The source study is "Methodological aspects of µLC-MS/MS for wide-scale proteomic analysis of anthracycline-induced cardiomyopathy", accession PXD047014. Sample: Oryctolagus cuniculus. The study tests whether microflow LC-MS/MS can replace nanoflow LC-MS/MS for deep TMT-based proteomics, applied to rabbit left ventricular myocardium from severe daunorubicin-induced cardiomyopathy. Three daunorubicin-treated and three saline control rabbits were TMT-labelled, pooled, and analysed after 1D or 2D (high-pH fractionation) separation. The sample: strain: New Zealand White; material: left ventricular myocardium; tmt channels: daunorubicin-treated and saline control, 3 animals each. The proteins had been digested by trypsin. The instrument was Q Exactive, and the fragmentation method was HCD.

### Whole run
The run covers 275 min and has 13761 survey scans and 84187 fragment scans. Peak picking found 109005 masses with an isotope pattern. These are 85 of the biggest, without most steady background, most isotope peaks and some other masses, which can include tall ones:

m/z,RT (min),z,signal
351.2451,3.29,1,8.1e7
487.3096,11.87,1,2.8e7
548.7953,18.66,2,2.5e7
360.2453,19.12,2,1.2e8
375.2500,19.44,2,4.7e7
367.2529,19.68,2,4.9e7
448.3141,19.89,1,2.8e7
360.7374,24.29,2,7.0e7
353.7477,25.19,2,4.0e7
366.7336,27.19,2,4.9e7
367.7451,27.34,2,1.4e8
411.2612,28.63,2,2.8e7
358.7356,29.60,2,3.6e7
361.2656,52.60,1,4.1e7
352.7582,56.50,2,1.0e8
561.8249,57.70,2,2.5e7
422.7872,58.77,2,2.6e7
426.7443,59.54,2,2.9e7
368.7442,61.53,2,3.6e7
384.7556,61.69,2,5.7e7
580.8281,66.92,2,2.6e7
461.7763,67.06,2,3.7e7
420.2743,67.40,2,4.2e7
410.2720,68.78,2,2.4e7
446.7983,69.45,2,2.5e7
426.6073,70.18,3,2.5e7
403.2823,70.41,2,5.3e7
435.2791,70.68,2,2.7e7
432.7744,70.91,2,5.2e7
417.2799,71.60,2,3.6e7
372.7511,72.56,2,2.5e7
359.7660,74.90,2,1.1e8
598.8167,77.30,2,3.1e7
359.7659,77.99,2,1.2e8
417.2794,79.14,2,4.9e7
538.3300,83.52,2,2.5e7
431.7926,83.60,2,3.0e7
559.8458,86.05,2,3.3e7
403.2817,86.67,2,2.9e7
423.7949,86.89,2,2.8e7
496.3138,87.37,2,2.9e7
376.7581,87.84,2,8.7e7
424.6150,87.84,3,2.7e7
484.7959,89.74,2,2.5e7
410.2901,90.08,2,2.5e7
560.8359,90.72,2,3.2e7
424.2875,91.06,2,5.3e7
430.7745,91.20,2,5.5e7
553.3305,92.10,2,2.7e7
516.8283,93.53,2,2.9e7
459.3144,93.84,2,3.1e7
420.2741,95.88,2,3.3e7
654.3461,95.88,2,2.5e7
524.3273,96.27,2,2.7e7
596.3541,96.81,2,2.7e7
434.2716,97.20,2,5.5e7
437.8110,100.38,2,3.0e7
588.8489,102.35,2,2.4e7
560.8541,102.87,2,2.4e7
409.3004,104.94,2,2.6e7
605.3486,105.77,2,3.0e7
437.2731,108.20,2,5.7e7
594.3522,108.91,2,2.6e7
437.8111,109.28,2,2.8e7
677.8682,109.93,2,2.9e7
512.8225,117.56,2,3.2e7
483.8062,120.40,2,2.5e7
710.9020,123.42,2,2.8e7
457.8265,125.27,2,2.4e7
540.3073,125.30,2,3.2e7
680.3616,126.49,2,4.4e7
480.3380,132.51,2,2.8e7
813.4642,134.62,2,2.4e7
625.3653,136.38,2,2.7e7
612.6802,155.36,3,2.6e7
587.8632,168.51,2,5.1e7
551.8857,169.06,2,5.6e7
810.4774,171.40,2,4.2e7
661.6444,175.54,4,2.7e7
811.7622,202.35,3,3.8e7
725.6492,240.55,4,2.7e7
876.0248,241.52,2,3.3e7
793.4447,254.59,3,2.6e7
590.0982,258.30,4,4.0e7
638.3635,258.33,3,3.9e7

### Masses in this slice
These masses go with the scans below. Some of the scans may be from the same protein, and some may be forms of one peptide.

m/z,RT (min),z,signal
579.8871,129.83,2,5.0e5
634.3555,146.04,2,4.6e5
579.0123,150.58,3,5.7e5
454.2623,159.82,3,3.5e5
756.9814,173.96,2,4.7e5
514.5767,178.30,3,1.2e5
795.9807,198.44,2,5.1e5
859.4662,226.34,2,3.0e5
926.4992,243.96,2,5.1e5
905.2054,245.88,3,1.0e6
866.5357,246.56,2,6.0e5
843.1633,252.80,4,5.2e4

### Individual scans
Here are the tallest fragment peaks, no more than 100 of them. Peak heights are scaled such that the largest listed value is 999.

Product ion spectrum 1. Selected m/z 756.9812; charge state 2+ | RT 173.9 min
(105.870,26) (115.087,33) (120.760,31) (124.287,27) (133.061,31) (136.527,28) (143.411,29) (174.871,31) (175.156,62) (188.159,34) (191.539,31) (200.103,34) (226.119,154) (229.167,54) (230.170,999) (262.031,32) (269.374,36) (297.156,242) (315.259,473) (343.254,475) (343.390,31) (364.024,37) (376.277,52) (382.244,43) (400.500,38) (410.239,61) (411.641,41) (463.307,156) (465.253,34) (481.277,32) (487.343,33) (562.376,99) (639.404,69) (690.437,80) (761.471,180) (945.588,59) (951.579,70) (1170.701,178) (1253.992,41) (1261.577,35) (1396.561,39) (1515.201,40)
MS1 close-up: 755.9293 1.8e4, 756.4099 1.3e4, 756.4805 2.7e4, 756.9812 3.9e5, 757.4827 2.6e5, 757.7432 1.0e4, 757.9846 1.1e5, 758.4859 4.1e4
Assignments: int(QA) 200.103 | int(PQ) 226.119 | cleaved tag 230.170 | int(PQA) 297.156 | a1 315.259 | b1 343.254 | y1 376.277 | int(PQAI) 410.239 | y2 463.307 | int(PQAIA) 481.277 | y3 562.376 | b4 639.404 | y4 690.437 | y5 761.471 | y7 945.588 | b7 951.579 | y9 1170.701
Rank 1: (+229.16)-IPQAIAQVSK(+229.16) (very strong, 99%)
Protein: NADH dehydrogenase [ubiquinone] 1 alpha subcomplex subunit 9, mitochondrial (NDUFA9, G1TM60)

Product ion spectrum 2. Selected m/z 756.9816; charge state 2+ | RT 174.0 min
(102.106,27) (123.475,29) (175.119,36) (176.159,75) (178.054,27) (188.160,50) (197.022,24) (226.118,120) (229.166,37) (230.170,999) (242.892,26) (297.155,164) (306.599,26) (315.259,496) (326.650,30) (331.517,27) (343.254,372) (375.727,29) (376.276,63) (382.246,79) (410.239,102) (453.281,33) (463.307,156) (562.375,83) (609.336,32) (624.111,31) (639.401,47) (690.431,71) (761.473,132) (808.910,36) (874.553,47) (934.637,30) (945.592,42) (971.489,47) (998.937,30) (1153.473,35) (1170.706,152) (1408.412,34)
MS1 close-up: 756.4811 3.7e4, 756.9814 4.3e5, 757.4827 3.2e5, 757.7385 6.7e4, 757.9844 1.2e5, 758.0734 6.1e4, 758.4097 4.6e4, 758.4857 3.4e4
The same precursor as scan 1 and at about the same time. The peaks in common include that scan's b4, y1, y2, y3, y4, y5, y7 and y9.
Assignments: int(PQ) 226.118 | cleaved tag 230.170 | int(PQA) 297.155 | a1 315.259 | b1 343.254 | y1 376.276 | int(PQAI) 410.239 | y2 463.307 | y3 562.375 | int(PQAIAQ) 609.336 | b4 639.401 | y4 690.431 | y5 761.473 | y6 874.553 | y7 945.592 | y9 1170.706
Rank 1: (+229.16)-IPQAIAQVSK(+229.16) (very strong, 99%)
Protein: NADH dehydrogenase [ubiquinone] 1 alpha subcomplex subunit 9, mitochondrial (NDUFA9, G1TM60)

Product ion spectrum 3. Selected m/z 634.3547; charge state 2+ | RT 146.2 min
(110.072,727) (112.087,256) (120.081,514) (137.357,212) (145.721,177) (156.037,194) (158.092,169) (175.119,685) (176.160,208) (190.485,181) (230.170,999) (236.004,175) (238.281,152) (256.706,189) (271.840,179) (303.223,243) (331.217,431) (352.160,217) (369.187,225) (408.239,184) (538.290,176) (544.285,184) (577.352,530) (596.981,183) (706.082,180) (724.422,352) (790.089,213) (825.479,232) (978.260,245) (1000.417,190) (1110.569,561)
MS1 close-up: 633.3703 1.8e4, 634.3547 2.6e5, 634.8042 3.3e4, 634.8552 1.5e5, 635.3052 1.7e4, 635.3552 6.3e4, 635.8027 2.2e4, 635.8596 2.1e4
Assignments: immonium R-NH3 112.087 | immonium F 120.081 | y1-NH3 158.092 | y1 175.119 | cleaved tag 230.170 | a1 303.223 | b1 331.217 | y3-NH3 369.187 | y5 544.285 | b3 577.352 | b4 724.422 | b5 825.479
Rank 1: (+229.16)-TFVFTGPNR (very strong, 98%)
Protein: NADH dehydrogenase [ubiquinone] 1 alpha subcomplex subunit 9, mitochondrial (NDUFA9, G1TM60)

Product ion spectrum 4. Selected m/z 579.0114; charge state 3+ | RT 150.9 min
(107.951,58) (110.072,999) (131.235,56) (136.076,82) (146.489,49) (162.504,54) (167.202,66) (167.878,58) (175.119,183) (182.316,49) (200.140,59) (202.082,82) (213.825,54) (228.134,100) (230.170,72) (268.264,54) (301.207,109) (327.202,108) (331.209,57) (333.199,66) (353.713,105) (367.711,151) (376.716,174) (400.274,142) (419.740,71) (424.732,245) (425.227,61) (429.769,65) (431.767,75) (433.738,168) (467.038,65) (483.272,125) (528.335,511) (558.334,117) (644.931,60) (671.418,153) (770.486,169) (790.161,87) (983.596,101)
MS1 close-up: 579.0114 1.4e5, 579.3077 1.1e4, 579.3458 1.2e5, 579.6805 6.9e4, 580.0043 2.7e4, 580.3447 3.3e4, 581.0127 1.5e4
Assignments: immonium H 110.072 | y1 175.119 | int(VQ-CO) 200.140 | int(SN) 202.082 | int(VQ) 228.134 | cleaved tag 230.170 | b1 301.207 | int(VIN) 327.202 | y3 331.209 | b4++ 333.199 | b5-H2O++ 367.711 | b5++ 376.716 | b2 400.274 | b6-H2O++ 424.732 | b6-NH3++ 425.227 | b6++ 433.738 | b7++ 483.272 | b3 528.335 | y5 558.334 | y6 671.418 | y7 770.486 | y9 983.596
Rank 1: (+229.16)-AVQHSNVVINLVGR (very strong, 99%)
Protein: NADH dehydrogenase [ubiquinone] 1 alpha subcomplex subunit 9, mitochondrial (NDUFA9, G1TM60)

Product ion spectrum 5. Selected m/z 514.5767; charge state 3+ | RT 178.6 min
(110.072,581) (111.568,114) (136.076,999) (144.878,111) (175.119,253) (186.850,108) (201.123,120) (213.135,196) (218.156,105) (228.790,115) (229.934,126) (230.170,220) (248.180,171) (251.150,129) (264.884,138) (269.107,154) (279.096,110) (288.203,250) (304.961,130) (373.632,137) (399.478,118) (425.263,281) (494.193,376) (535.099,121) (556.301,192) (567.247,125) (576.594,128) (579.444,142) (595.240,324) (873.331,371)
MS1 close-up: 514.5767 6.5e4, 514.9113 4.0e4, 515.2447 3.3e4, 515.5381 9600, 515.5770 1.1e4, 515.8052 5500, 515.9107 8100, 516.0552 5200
Assignments: immonium H 110.072 | immonium Y 136.076 | y1 175.119 | y3++ 213.135 | cleaved tag 230.170 | int(HL) 251.150 | int(MH) 269.107 | int(YD) 279.096 | y2 288.203 | y3 425.263 | b2 494.193 | y4 556.301 | a3 567.247 | b3 595.240 | b5 873.331
Rank 1: (+229.16)-C(+45.99)DTYDIMHLR (very strong, 99%)
Protein: NADH dehydrogenase [ubiquinone] 1 alpha subcomplex subunit 9, mitochondrial (NDUFA9, G1TM60)

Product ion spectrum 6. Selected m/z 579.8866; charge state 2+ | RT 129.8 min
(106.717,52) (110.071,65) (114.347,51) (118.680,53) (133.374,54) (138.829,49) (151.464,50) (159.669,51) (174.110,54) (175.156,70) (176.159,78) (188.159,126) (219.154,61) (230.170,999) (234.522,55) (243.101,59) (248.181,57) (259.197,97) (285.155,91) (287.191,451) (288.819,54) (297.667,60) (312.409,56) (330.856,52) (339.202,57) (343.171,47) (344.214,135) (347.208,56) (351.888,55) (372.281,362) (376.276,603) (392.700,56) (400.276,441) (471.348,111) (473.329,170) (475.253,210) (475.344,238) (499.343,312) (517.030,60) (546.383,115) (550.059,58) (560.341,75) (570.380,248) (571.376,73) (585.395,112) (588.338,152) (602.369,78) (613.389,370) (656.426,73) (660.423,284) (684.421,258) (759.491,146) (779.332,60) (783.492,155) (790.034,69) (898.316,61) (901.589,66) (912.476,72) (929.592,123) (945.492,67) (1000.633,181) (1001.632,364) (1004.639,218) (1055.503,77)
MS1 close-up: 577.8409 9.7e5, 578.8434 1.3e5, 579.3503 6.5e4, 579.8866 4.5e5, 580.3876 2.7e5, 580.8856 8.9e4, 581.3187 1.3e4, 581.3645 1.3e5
Assignments: cleaved tag 230.170 | a1 259.197 | int(VNA) 285.155 | b1 287.191 | a2 372.281 | y1 376.276 | b2 400.276 | a3 471.348 | y2 475.344 | b3 499.343 | y3 546.383 | prec-NH3++ 571.376 | a4 585.395 | b4 613.389 | a5 656.426 | y4 660.423 | b5 684.421 | y5 759.491 | b6 783.492
Rank 1: (+229.16)-GIVNAVK(+229.16) (very strong, 99%)
Protein: NADH dehydrogenase [ubiquinone] 1 alpha subcomplex subunit 9, mitochondrial (NDUFA9, G1TM60)

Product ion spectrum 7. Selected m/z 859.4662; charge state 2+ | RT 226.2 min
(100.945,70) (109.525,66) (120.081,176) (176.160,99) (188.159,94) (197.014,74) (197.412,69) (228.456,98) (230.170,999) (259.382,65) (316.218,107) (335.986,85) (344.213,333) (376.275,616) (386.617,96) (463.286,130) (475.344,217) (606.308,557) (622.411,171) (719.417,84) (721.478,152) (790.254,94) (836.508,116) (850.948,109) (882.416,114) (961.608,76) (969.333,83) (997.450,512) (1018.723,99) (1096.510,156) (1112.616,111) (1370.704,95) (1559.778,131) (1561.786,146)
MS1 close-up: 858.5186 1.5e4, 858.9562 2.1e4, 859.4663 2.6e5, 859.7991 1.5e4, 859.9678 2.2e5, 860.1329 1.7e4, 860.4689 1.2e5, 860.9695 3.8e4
Assignments: immonium F 120.081 | cleaved tag 230.170 | a1 316.218 | b1 344.213 | y1 376.275 | a2 463.286 | y2 475.344 | b3 606.308 | y3 622.411 | y4 721.478 | y5 836.508 | prec-NH3++ 850.948 | b5 882.416 | b6 997.450 | b7 1096.510 | y7 1112.616
Rank 1: (+229.16)-NFDFEDVFVK(+229.16) (very strong, 99%)
Protein: NADH dehydrogenase [ubiquinone] 1 alpha subcomplex subunit 9, mitochondrial (NDUFA9, G1TM60)

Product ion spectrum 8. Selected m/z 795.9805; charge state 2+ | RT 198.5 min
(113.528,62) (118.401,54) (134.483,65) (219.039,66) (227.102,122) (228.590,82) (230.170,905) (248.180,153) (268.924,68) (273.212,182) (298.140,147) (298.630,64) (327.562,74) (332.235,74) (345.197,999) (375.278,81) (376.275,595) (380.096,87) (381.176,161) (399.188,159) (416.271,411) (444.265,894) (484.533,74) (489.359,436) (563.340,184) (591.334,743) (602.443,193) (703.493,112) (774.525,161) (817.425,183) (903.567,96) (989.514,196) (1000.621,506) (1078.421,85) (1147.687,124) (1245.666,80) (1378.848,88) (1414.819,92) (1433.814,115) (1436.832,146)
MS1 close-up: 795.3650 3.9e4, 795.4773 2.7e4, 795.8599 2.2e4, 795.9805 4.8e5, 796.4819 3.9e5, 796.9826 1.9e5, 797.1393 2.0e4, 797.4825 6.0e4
Assignments: int(PE) 227.102 | cleaved tag 230.170 | int(PEA) 298.140 | b1 345.197 | y1 376.275 | int(PEAT) 399.188 | a2 416.271 | b2 444.265 | y2 489.359 | a3 563.340 | b3 591.334 | y3 602.443 | y4 703.493 | y5 774.525 | b5 817.425 | y6 903.567 | b7 989.514 | y7 1000.621 | y8 1147.687
Rank 1: (+229.16)-DVFPEATIIK(+229.16) (very strong, 99%)
Protein: NADH dehydrogenase [ubiquinone] 1 alpha subcomplex subunit 9, mitochondrial (NDUFA9, G1TM60)

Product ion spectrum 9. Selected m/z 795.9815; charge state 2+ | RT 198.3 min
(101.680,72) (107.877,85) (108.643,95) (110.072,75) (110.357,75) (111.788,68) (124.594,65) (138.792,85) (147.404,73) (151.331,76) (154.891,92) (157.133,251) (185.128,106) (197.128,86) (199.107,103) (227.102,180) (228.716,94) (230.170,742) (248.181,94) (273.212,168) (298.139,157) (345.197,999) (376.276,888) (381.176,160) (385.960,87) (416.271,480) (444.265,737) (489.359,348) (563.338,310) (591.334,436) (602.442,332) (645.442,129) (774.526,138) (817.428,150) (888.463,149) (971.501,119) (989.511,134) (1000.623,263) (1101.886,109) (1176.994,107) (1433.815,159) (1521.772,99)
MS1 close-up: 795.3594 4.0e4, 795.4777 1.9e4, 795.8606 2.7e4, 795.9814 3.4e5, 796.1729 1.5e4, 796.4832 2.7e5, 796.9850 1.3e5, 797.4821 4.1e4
The same precursor as scan 8 and at about the same time. Recurring here: that scan's b3, b5, b7, y1, y2, y3, y5 and y7.
Assignments: int(PE-CO) 199.107 | int(PE) 227.102 | cleaved tag 230.170 | int(PEA) 298.139 | b1 345.197 | y1 376.276 | a2 416.271 | b2 444.265 | y2 489.359 | a3 563.338 | b3 591.334 | y3 602.442 | y5 774.526 | b5 817.428 | b6 888.463 | b7-H2O 971.501 | b7 989.511 | y7 1000.623
Rank 1: (+229.16)-DVFPEATIIK(+229.16) (very strong, 99%)
Protein: NADH dehydrogenase [ubiquinone] 1 alpha subcomplex subunit 9, mitochondrial (NDUFA9, G1TM60)

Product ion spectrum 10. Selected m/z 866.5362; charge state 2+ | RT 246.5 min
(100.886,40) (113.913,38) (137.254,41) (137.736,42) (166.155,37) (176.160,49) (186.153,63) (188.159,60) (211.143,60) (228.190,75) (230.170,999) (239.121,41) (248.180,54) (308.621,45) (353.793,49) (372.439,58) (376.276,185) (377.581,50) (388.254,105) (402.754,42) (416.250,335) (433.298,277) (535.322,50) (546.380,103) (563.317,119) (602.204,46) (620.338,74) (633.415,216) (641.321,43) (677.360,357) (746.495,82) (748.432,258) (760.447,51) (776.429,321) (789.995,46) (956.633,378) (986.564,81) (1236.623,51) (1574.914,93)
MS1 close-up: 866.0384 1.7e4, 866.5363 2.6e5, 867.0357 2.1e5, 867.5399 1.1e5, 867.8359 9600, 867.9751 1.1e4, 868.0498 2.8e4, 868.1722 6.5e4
Assignments: int(PL) 211.143 | cleaved tag 230.170 | y1 376.276 | a1 388.254 | b1 416.250 | y2 433.298 | a2 535.322 | y3 546.380 | b2 563.317 | b3 620.338 | y4 633.415 | b4 677.360 | y5 746.495 | a5 748.432 | b5 776.429 | y7 956.633 | b7 986.564
Rank 1: (+229.16)-WFGGVPLISLGK(+229.16) (very strong, 99%)
Protein: NADH dehydrogenase [ubiquinone] 1 alpha subcomplex subunit 9, mitochondrial (NDUFA9, G1TM60)

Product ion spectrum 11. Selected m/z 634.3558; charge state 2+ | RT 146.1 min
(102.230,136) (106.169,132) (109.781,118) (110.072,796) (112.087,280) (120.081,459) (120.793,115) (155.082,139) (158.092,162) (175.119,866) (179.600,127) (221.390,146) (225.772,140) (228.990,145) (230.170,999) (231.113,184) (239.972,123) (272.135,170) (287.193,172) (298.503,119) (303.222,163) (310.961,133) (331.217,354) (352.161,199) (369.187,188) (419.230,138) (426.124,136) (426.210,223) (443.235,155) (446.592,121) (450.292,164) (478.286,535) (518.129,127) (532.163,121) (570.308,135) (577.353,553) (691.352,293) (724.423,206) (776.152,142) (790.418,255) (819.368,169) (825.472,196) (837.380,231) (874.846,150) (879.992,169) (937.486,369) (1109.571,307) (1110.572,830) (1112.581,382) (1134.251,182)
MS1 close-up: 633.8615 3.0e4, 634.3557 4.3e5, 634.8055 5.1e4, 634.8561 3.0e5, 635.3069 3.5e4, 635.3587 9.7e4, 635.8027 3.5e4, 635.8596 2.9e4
The same precursor as scan 3 and at about the same time. Recurring here: that scan's b1, b3, b4, b5 and y1.
Assignments: immonium R-NH3 112.087 | immonium F 120.081 | int(GP) 155.082 | y1-NH3 158.092 | y1 175.119 | cleaved tag 230.170 | y2-NH3 272.135 | a1 303.222 | b1 331.217 | y3-NH3 369.187 | y4-NH3 426.210 | y4 443.235 | a2 450.292 | b2 478.286 | b3 577.353 | y6 691.352 | b4 724.423 | y7 790.418 | b5 825.472 | y8 937.486
Rank 1: (+229.16)-TFVFTGPNR (very strong, 99%)
Protein: NADH dehydrogenase [ubiquinone] 1 alpha subcomplex subunit 9, mitochondrial (NDUFA9, G1TM60)

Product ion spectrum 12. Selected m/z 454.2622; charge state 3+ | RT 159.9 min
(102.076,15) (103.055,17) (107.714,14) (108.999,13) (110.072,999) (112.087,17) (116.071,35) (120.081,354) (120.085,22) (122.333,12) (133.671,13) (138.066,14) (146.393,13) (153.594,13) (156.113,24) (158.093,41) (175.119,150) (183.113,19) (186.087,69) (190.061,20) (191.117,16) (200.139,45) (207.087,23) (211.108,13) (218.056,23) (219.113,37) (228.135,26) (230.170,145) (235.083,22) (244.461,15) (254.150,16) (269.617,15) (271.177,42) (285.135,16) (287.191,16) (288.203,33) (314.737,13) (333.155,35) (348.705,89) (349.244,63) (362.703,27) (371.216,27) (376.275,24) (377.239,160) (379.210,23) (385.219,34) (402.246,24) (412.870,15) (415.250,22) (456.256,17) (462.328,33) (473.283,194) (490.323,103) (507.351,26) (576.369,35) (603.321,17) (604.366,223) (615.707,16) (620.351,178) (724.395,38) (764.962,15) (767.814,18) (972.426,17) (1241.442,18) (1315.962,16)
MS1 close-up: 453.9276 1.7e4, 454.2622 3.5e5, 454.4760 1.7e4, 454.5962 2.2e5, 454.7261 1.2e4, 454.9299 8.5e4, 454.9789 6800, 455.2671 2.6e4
Assignments: immonium H 110.072 | immonium R-NH3 112.087 | immonium F 120.081 | y1-NH3 158.093 | y1 175.119 | int(AN) 186.087 | int(FA-CO) 191.117 | int(LN-CO) 200.139 | int(FA) 219.113 | int(LN) 228.135 | cleaved tag 230.170 | y2-NH3 271.177 | int(HF) 285.135 | y2 288.203 | int(FAN) 333.155 | a1 349.244 | b4-NH3++ 362.703 | b4++ 371.216 | b1 377.239 | y6++ 379.210 | y3-NH3 385.219 | y3 402.246 | y4-NH3 456.256 | a2 462.328 | y4 473.283 | b2 490.323 | a3 576.369 | y5-NH3 603.321 | b3 604.366 | y5 620.351 | b4-NH3 724.395
Rank 1: (+229.16)-FLNHFANIR (very strong, 99%)
Protein: NADH dehydrogenase [ubiquinone] 1 alpha subcomplex subunit 9, mitochondrial (NDUFA9, G1TM60)

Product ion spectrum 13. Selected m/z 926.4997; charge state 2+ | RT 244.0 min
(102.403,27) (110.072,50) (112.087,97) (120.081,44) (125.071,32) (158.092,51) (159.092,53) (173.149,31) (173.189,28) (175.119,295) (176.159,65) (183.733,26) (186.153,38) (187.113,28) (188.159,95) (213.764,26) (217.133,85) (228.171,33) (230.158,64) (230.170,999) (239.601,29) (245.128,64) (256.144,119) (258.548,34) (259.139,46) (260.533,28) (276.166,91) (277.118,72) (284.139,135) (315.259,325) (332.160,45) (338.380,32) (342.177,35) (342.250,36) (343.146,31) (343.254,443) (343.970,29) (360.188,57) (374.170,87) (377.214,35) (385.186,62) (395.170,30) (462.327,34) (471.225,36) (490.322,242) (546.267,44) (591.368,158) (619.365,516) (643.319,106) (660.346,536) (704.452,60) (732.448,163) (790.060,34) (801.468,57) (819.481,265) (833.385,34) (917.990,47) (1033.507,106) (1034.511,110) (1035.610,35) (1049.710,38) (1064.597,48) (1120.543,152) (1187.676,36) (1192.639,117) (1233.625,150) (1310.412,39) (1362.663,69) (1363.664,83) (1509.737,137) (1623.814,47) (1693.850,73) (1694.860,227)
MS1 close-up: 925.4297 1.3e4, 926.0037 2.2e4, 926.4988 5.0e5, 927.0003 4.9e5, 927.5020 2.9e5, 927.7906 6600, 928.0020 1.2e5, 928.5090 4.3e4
Assignments: immonium R-NH3 112.087 | immonium F 120.081 | y1-NH3 158.092 | immonium W 159.092 | y1 175.119 | int(PF-CO) 217.133 | cleaved tag 230.170 | int(PF) 245.128 | int(PW-CO) 256.144 | y2-NH3 259.139 | y2 276.166 | int(FE) 277.118 | int(PW) 284.139 | a1 315.259 | int(SPF) 332.160 | b1 343.254 | y3-NH3 360.188 | int(PFE) 374.170 | y3 377.214 | int(PWT) 385.186 | a2 462.327 | int(PFEP) 471.225 | b2 490.322 | y4-NH3 546.267 | a3 591.368 | b3 619.365 | y5-NH3 643.319 | y5 660.346 | a4 704.452 | b4 732.448 | b5-H2O 801.468 | b5 819.481 | prec-NH3++ 917.990 | y8 1033.507 | y8 13C 1034.511 | y9 1120.543 | b8 1192.639 | y10 1233.625 | y11 1362.663 | y11 13C 1363.664 | y12 1509.737
Rank 1: (+229.16)-LFEISPFEPWTTR (very strong, 99%)
Protein: NADH dehydrogenase [ubiquinone] 1 alpha subcomplex subunit 9, mitochondrial (NDUFA9, G1TM60)

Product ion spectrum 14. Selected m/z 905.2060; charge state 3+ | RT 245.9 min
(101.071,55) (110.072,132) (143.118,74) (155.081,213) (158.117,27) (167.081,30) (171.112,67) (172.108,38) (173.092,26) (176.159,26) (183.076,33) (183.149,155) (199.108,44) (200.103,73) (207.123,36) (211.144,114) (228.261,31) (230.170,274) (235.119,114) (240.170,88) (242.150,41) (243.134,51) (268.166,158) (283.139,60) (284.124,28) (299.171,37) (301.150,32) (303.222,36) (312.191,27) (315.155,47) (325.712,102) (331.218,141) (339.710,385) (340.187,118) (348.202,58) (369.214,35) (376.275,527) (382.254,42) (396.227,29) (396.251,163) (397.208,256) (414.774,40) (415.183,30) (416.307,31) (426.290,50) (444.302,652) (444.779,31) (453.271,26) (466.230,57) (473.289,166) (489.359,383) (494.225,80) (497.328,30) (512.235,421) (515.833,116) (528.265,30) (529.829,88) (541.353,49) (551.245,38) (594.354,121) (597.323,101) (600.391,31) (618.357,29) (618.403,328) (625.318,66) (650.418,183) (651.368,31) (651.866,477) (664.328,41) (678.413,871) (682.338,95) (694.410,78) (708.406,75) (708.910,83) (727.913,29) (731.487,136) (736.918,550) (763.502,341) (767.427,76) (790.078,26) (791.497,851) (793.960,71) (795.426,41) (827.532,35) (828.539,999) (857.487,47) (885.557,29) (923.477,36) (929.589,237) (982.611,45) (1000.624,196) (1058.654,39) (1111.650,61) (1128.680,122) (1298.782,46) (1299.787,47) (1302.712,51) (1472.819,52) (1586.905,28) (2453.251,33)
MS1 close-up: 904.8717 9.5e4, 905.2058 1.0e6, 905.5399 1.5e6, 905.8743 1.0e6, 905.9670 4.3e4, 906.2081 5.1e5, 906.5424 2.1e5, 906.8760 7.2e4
Assignments: immonium Q 101.071 | immonium H 110.072 | int(GL-CO) 143.118 | int(PG) 155.081 | int(GL) 171.112 | int(QA-CO) 172.108 | int(AT) 173.092 | int(LP-CO) 183.149 | int(TP) 199.108 | int(QA) 200.103 | int(PH-CO) 207.123 | int(LP) 211.144 | cleaved tag 230.170 | int(PH) 235.119 | int(IQ) 242.150 | int(LE) 243.134 | int(LPG) 268.166 | int(QAT-H2O) 283.139 | int(GIQ) 299.171 | int(QAT) 301.150 | a1 303.222 | int(TPL) 312.191 | b1 331.218 | b4++ 339.710 | int(PLE) 340.187 | int(LPH) 348.202 | y1 376.275 | b5++ 396.251 | int(PGLE) 397.208 | y5++ 414.774 | int(GLED) 415.183 | a2 416.307 | b2-H2O 426.290 | b2 444.302 | b6++ 444.779 | int(PLEL) 453.271 | b7++ 473.289 | y2 489.359 | int(PGLED) 512.235 | b8++ 529.829 | b3 541.353 | b9++ 594.354 | y3-H2O 600.391 | y3 618.403 | int(PGLEDL) 625.318 | a4 650.418 | b10++ 651.866 | b4 678.413 | b11++ 708.406 | b11++ 13C 708.910 | b12-H2O++ 727.913 | y4 731.487 | b12++ 736.918 | a5 763.502 | b5 791.497 | y5 828.539 | b14++ 857.487 | y6 929.589 | y7-H2O 982.611 | y7 1000.624 | b8 1058.654 | y8-NH3 1111.650 | y8 1128.680 | y10 1298.782 | y10 13C 1299.787 | b12 1472.819
Rank 1: (+229.16)-TLPHLPGLEDLGIQATPLELK(+229.16) (very strong, 99%)
Protein: NADH dehydrogenase [ubiquinone] 1 alpha subcomplex subunit 9, mitochondrial (NDUFA9, G1TM60)

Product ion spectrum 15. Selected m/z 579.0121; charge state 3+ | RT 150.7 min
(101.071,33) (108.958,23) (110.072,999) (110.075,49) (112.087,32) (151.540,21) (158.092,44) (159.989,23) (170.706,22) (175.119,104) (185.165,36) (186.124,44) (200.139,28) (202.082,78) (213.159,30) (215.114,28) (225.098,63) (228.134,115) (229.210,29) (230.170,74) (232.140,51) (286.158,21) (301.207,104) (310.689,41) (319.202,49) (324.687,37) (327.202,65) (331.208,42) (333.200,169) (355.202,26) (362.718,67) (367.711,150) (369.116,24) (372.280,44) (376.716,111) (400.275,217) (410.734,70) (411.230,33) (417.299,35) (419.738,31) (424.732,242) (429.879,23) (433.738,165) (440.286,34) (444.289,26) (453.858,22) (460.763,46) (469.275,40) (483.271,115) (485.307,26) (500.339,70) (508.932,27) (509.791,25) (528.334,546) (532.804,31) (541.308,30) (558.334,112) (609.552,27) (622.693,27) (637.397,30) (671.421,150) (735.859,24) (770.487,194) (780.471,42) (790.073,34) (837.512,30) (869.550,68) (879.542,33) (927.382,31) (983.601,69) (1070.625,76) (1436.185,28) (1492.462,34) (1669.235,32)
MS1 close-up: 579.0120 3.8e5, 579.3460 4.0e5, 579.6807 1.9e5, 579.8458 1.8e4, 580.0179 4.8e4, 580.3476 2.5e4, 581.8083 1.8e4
The same precursor as scan 4 and at about the same time. The peaks in common include that scan's b6++, b7++, y1, y3, y5, y6, y7 and y9.
Assignments: immonium Q 101.071 | immonium H 110.072 | immonium R-NH3 112.087 | y1-NH3 158.092 | y1 175.119 | int(VI-CO) 185.165 | int(VQ-CO) 200.139 | int(SN) 202.082 | int(VI) 213.159 | y2-NH3 215.114 | int(HS) 225.098 | int(VQ) 228.134 | cleaved tag 230.170 | y2 232.140 | b1 301.207 | b4-NH3++ 324.687 | int(VIN) 327.202 | y3 331.208 | b4++ 333.200 | b5-H2O++ 367.711 | a2 372.280 | b5++ 376.716 | b2 400.275 | b6-H2O++ 424.732 | b6++ 433.738 | int(VINL) 440.286 | y4 444.289 | b7++ 483.271 | a3 500.339 | b3 528.334 | b8++ 532.804 | y5-NH3 541.308 | y5 558.334 | y6 671.421 | y7 770.487 | y8 869.550 | y9 983.601 | y10 1070.625
Rank 1: (+229.16)-AVQHSNVVINLVGR (very strong, 99%)
Protein: NADH dehydrogenase [ubiquinone] 1 alpha subcomplex subunit 9, mitochondrial (NDUFA9, G1TM60)

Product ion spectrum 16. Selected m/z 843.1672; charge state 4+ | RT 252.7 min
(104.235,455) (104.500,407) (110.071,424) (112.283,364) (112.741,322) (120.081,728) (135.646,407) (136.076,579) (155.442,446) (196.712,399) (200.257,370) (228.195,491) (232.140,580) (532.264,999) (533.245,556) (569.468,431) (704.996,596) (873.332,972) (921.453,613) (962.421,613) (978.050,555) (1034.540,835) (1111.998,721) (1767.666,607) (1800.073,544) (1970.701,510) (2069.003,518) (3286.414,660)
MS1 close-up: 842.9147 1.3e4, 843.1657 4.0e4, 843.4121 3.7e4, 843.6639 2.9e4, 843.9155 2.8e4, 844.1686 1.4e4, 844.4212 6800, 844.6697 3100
Assignments: immonium H 110.071 | immonium F 120.081 | immonium Y 136.076 | y2 232.140 | y4 532.264 | b5 873.332 | y7 921.453 | b14++ 962.421 | y8 1034.540
Rank 1: (+229.16)-C(+45.99)DTYDIMHLRPMGDLGQIIFLEWNGR isolated at M+1 (weak, 55%)
Protein: NADH dehydrogenase [ubiquinone] 1 alpha subcomplex subunit 9, mitochondrial (NDUFA9, G1TM60), if the peptide is right

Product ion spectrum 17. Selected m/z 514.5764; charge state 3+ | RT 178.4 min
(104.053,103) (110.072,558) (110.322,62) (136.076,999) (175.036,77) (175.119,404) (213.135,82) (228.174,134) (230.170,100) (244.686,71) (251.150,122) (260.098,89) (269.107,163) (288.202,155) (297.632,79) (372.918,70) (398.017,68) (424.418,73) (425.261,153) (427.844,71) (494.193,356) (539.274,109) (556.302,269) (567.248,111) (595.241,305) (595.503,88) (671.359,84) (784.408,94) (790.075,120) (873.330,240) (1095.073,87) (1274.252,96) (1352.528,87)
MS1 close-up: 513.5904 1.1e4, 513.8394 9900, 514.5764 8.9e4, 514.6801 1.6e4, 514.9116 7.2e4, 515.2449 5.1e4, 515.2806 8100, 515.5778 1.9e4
Same precursor as scan 5 and at about the same time. Recurring here: that scan's b2, b3, b5, y1, y2, y3, y3++ and y4.
Assignments: immonium M 104.053 | immonium H 110.072 | immonium Y 136.076 | y1 175.119 | y3++ 213.135 | cleaved tag 230.170 | int(HL) 251.150 | int(MH) 269.107 | y2 288.202 | y3 425.261 | b2 494.193 | y4-NH3 539.274 | y4 556.302 | a3 567.248 | b3 595.241 | y6 784.408 | b5 873.330
Rank 1: (+229.16)-C(+45.99)DTYDIMHLR (very strong, 99%)
Protein: NADH dehydrogenase [ubiquinone] 1 alpha subcomplex subunit 9, mitochondrial (NDUFA9, G1TM60)

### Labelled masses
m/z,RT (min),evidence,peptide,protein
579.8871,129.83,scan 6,(+229.16)-GIVNAVK(+229.16),NDUFA9
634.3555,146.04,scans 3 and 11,(+229.16)-TFVFTGPNR,NDUFA9
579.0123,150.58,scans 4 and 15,(+229.16)-AVQHSNVVINLVGR,NDUFA9
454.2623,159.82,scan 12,(+229.16)-FLNHFANIR,NDUFA9
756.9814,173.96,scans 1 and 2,(+229.16)-IPQAIAQVSK(+229.16),NDUFA9
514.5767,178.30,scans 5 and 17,(+229.16)-C(+45.99)DTYDIMHLR,NDUFA9
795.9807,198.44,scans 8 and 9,(+229.16)-DVFPEATIIK(+229.16),NDUFA9
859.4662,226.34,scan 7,(+229.16)-NFDFEDVFVK(+229.16),NDUFA9
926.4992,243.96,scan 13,(+229.16)-LFEISPFEPWTTR,NDUFA9
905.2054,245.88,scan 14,(+229.16)-TLPHLPGLEDLGIQATPLELK(+229.16),NDUFA9
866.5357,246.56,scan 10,(+229.16)-WFGGVPLISLGK(+229.16),NDUFA9
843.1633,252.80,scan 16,(+229.16)-C(+45.99)DTYDIMHLRPMGDLGQIIFLEWNGR isolated at M+1 (uncertain),"NDUFA9, if the peptide is right"

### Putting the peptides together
- Scans 1, 2, 3, 4, 5, 6, 7, 8, 9, 10, 11, 12, 13, 14, 15 and 17: 11 peptides of NADH dehydrogenase [ubiquinone] 1 alpha subcomplex subunit 9, mitochondrial (NDUFA9, G1TM60). These scans cover residues 86-95, 119-132, 138-157, 193-202, 213-233, 248-254, 262-270, 304-316 and 328-348 of its 377 residues. Scan 16 may belong here too.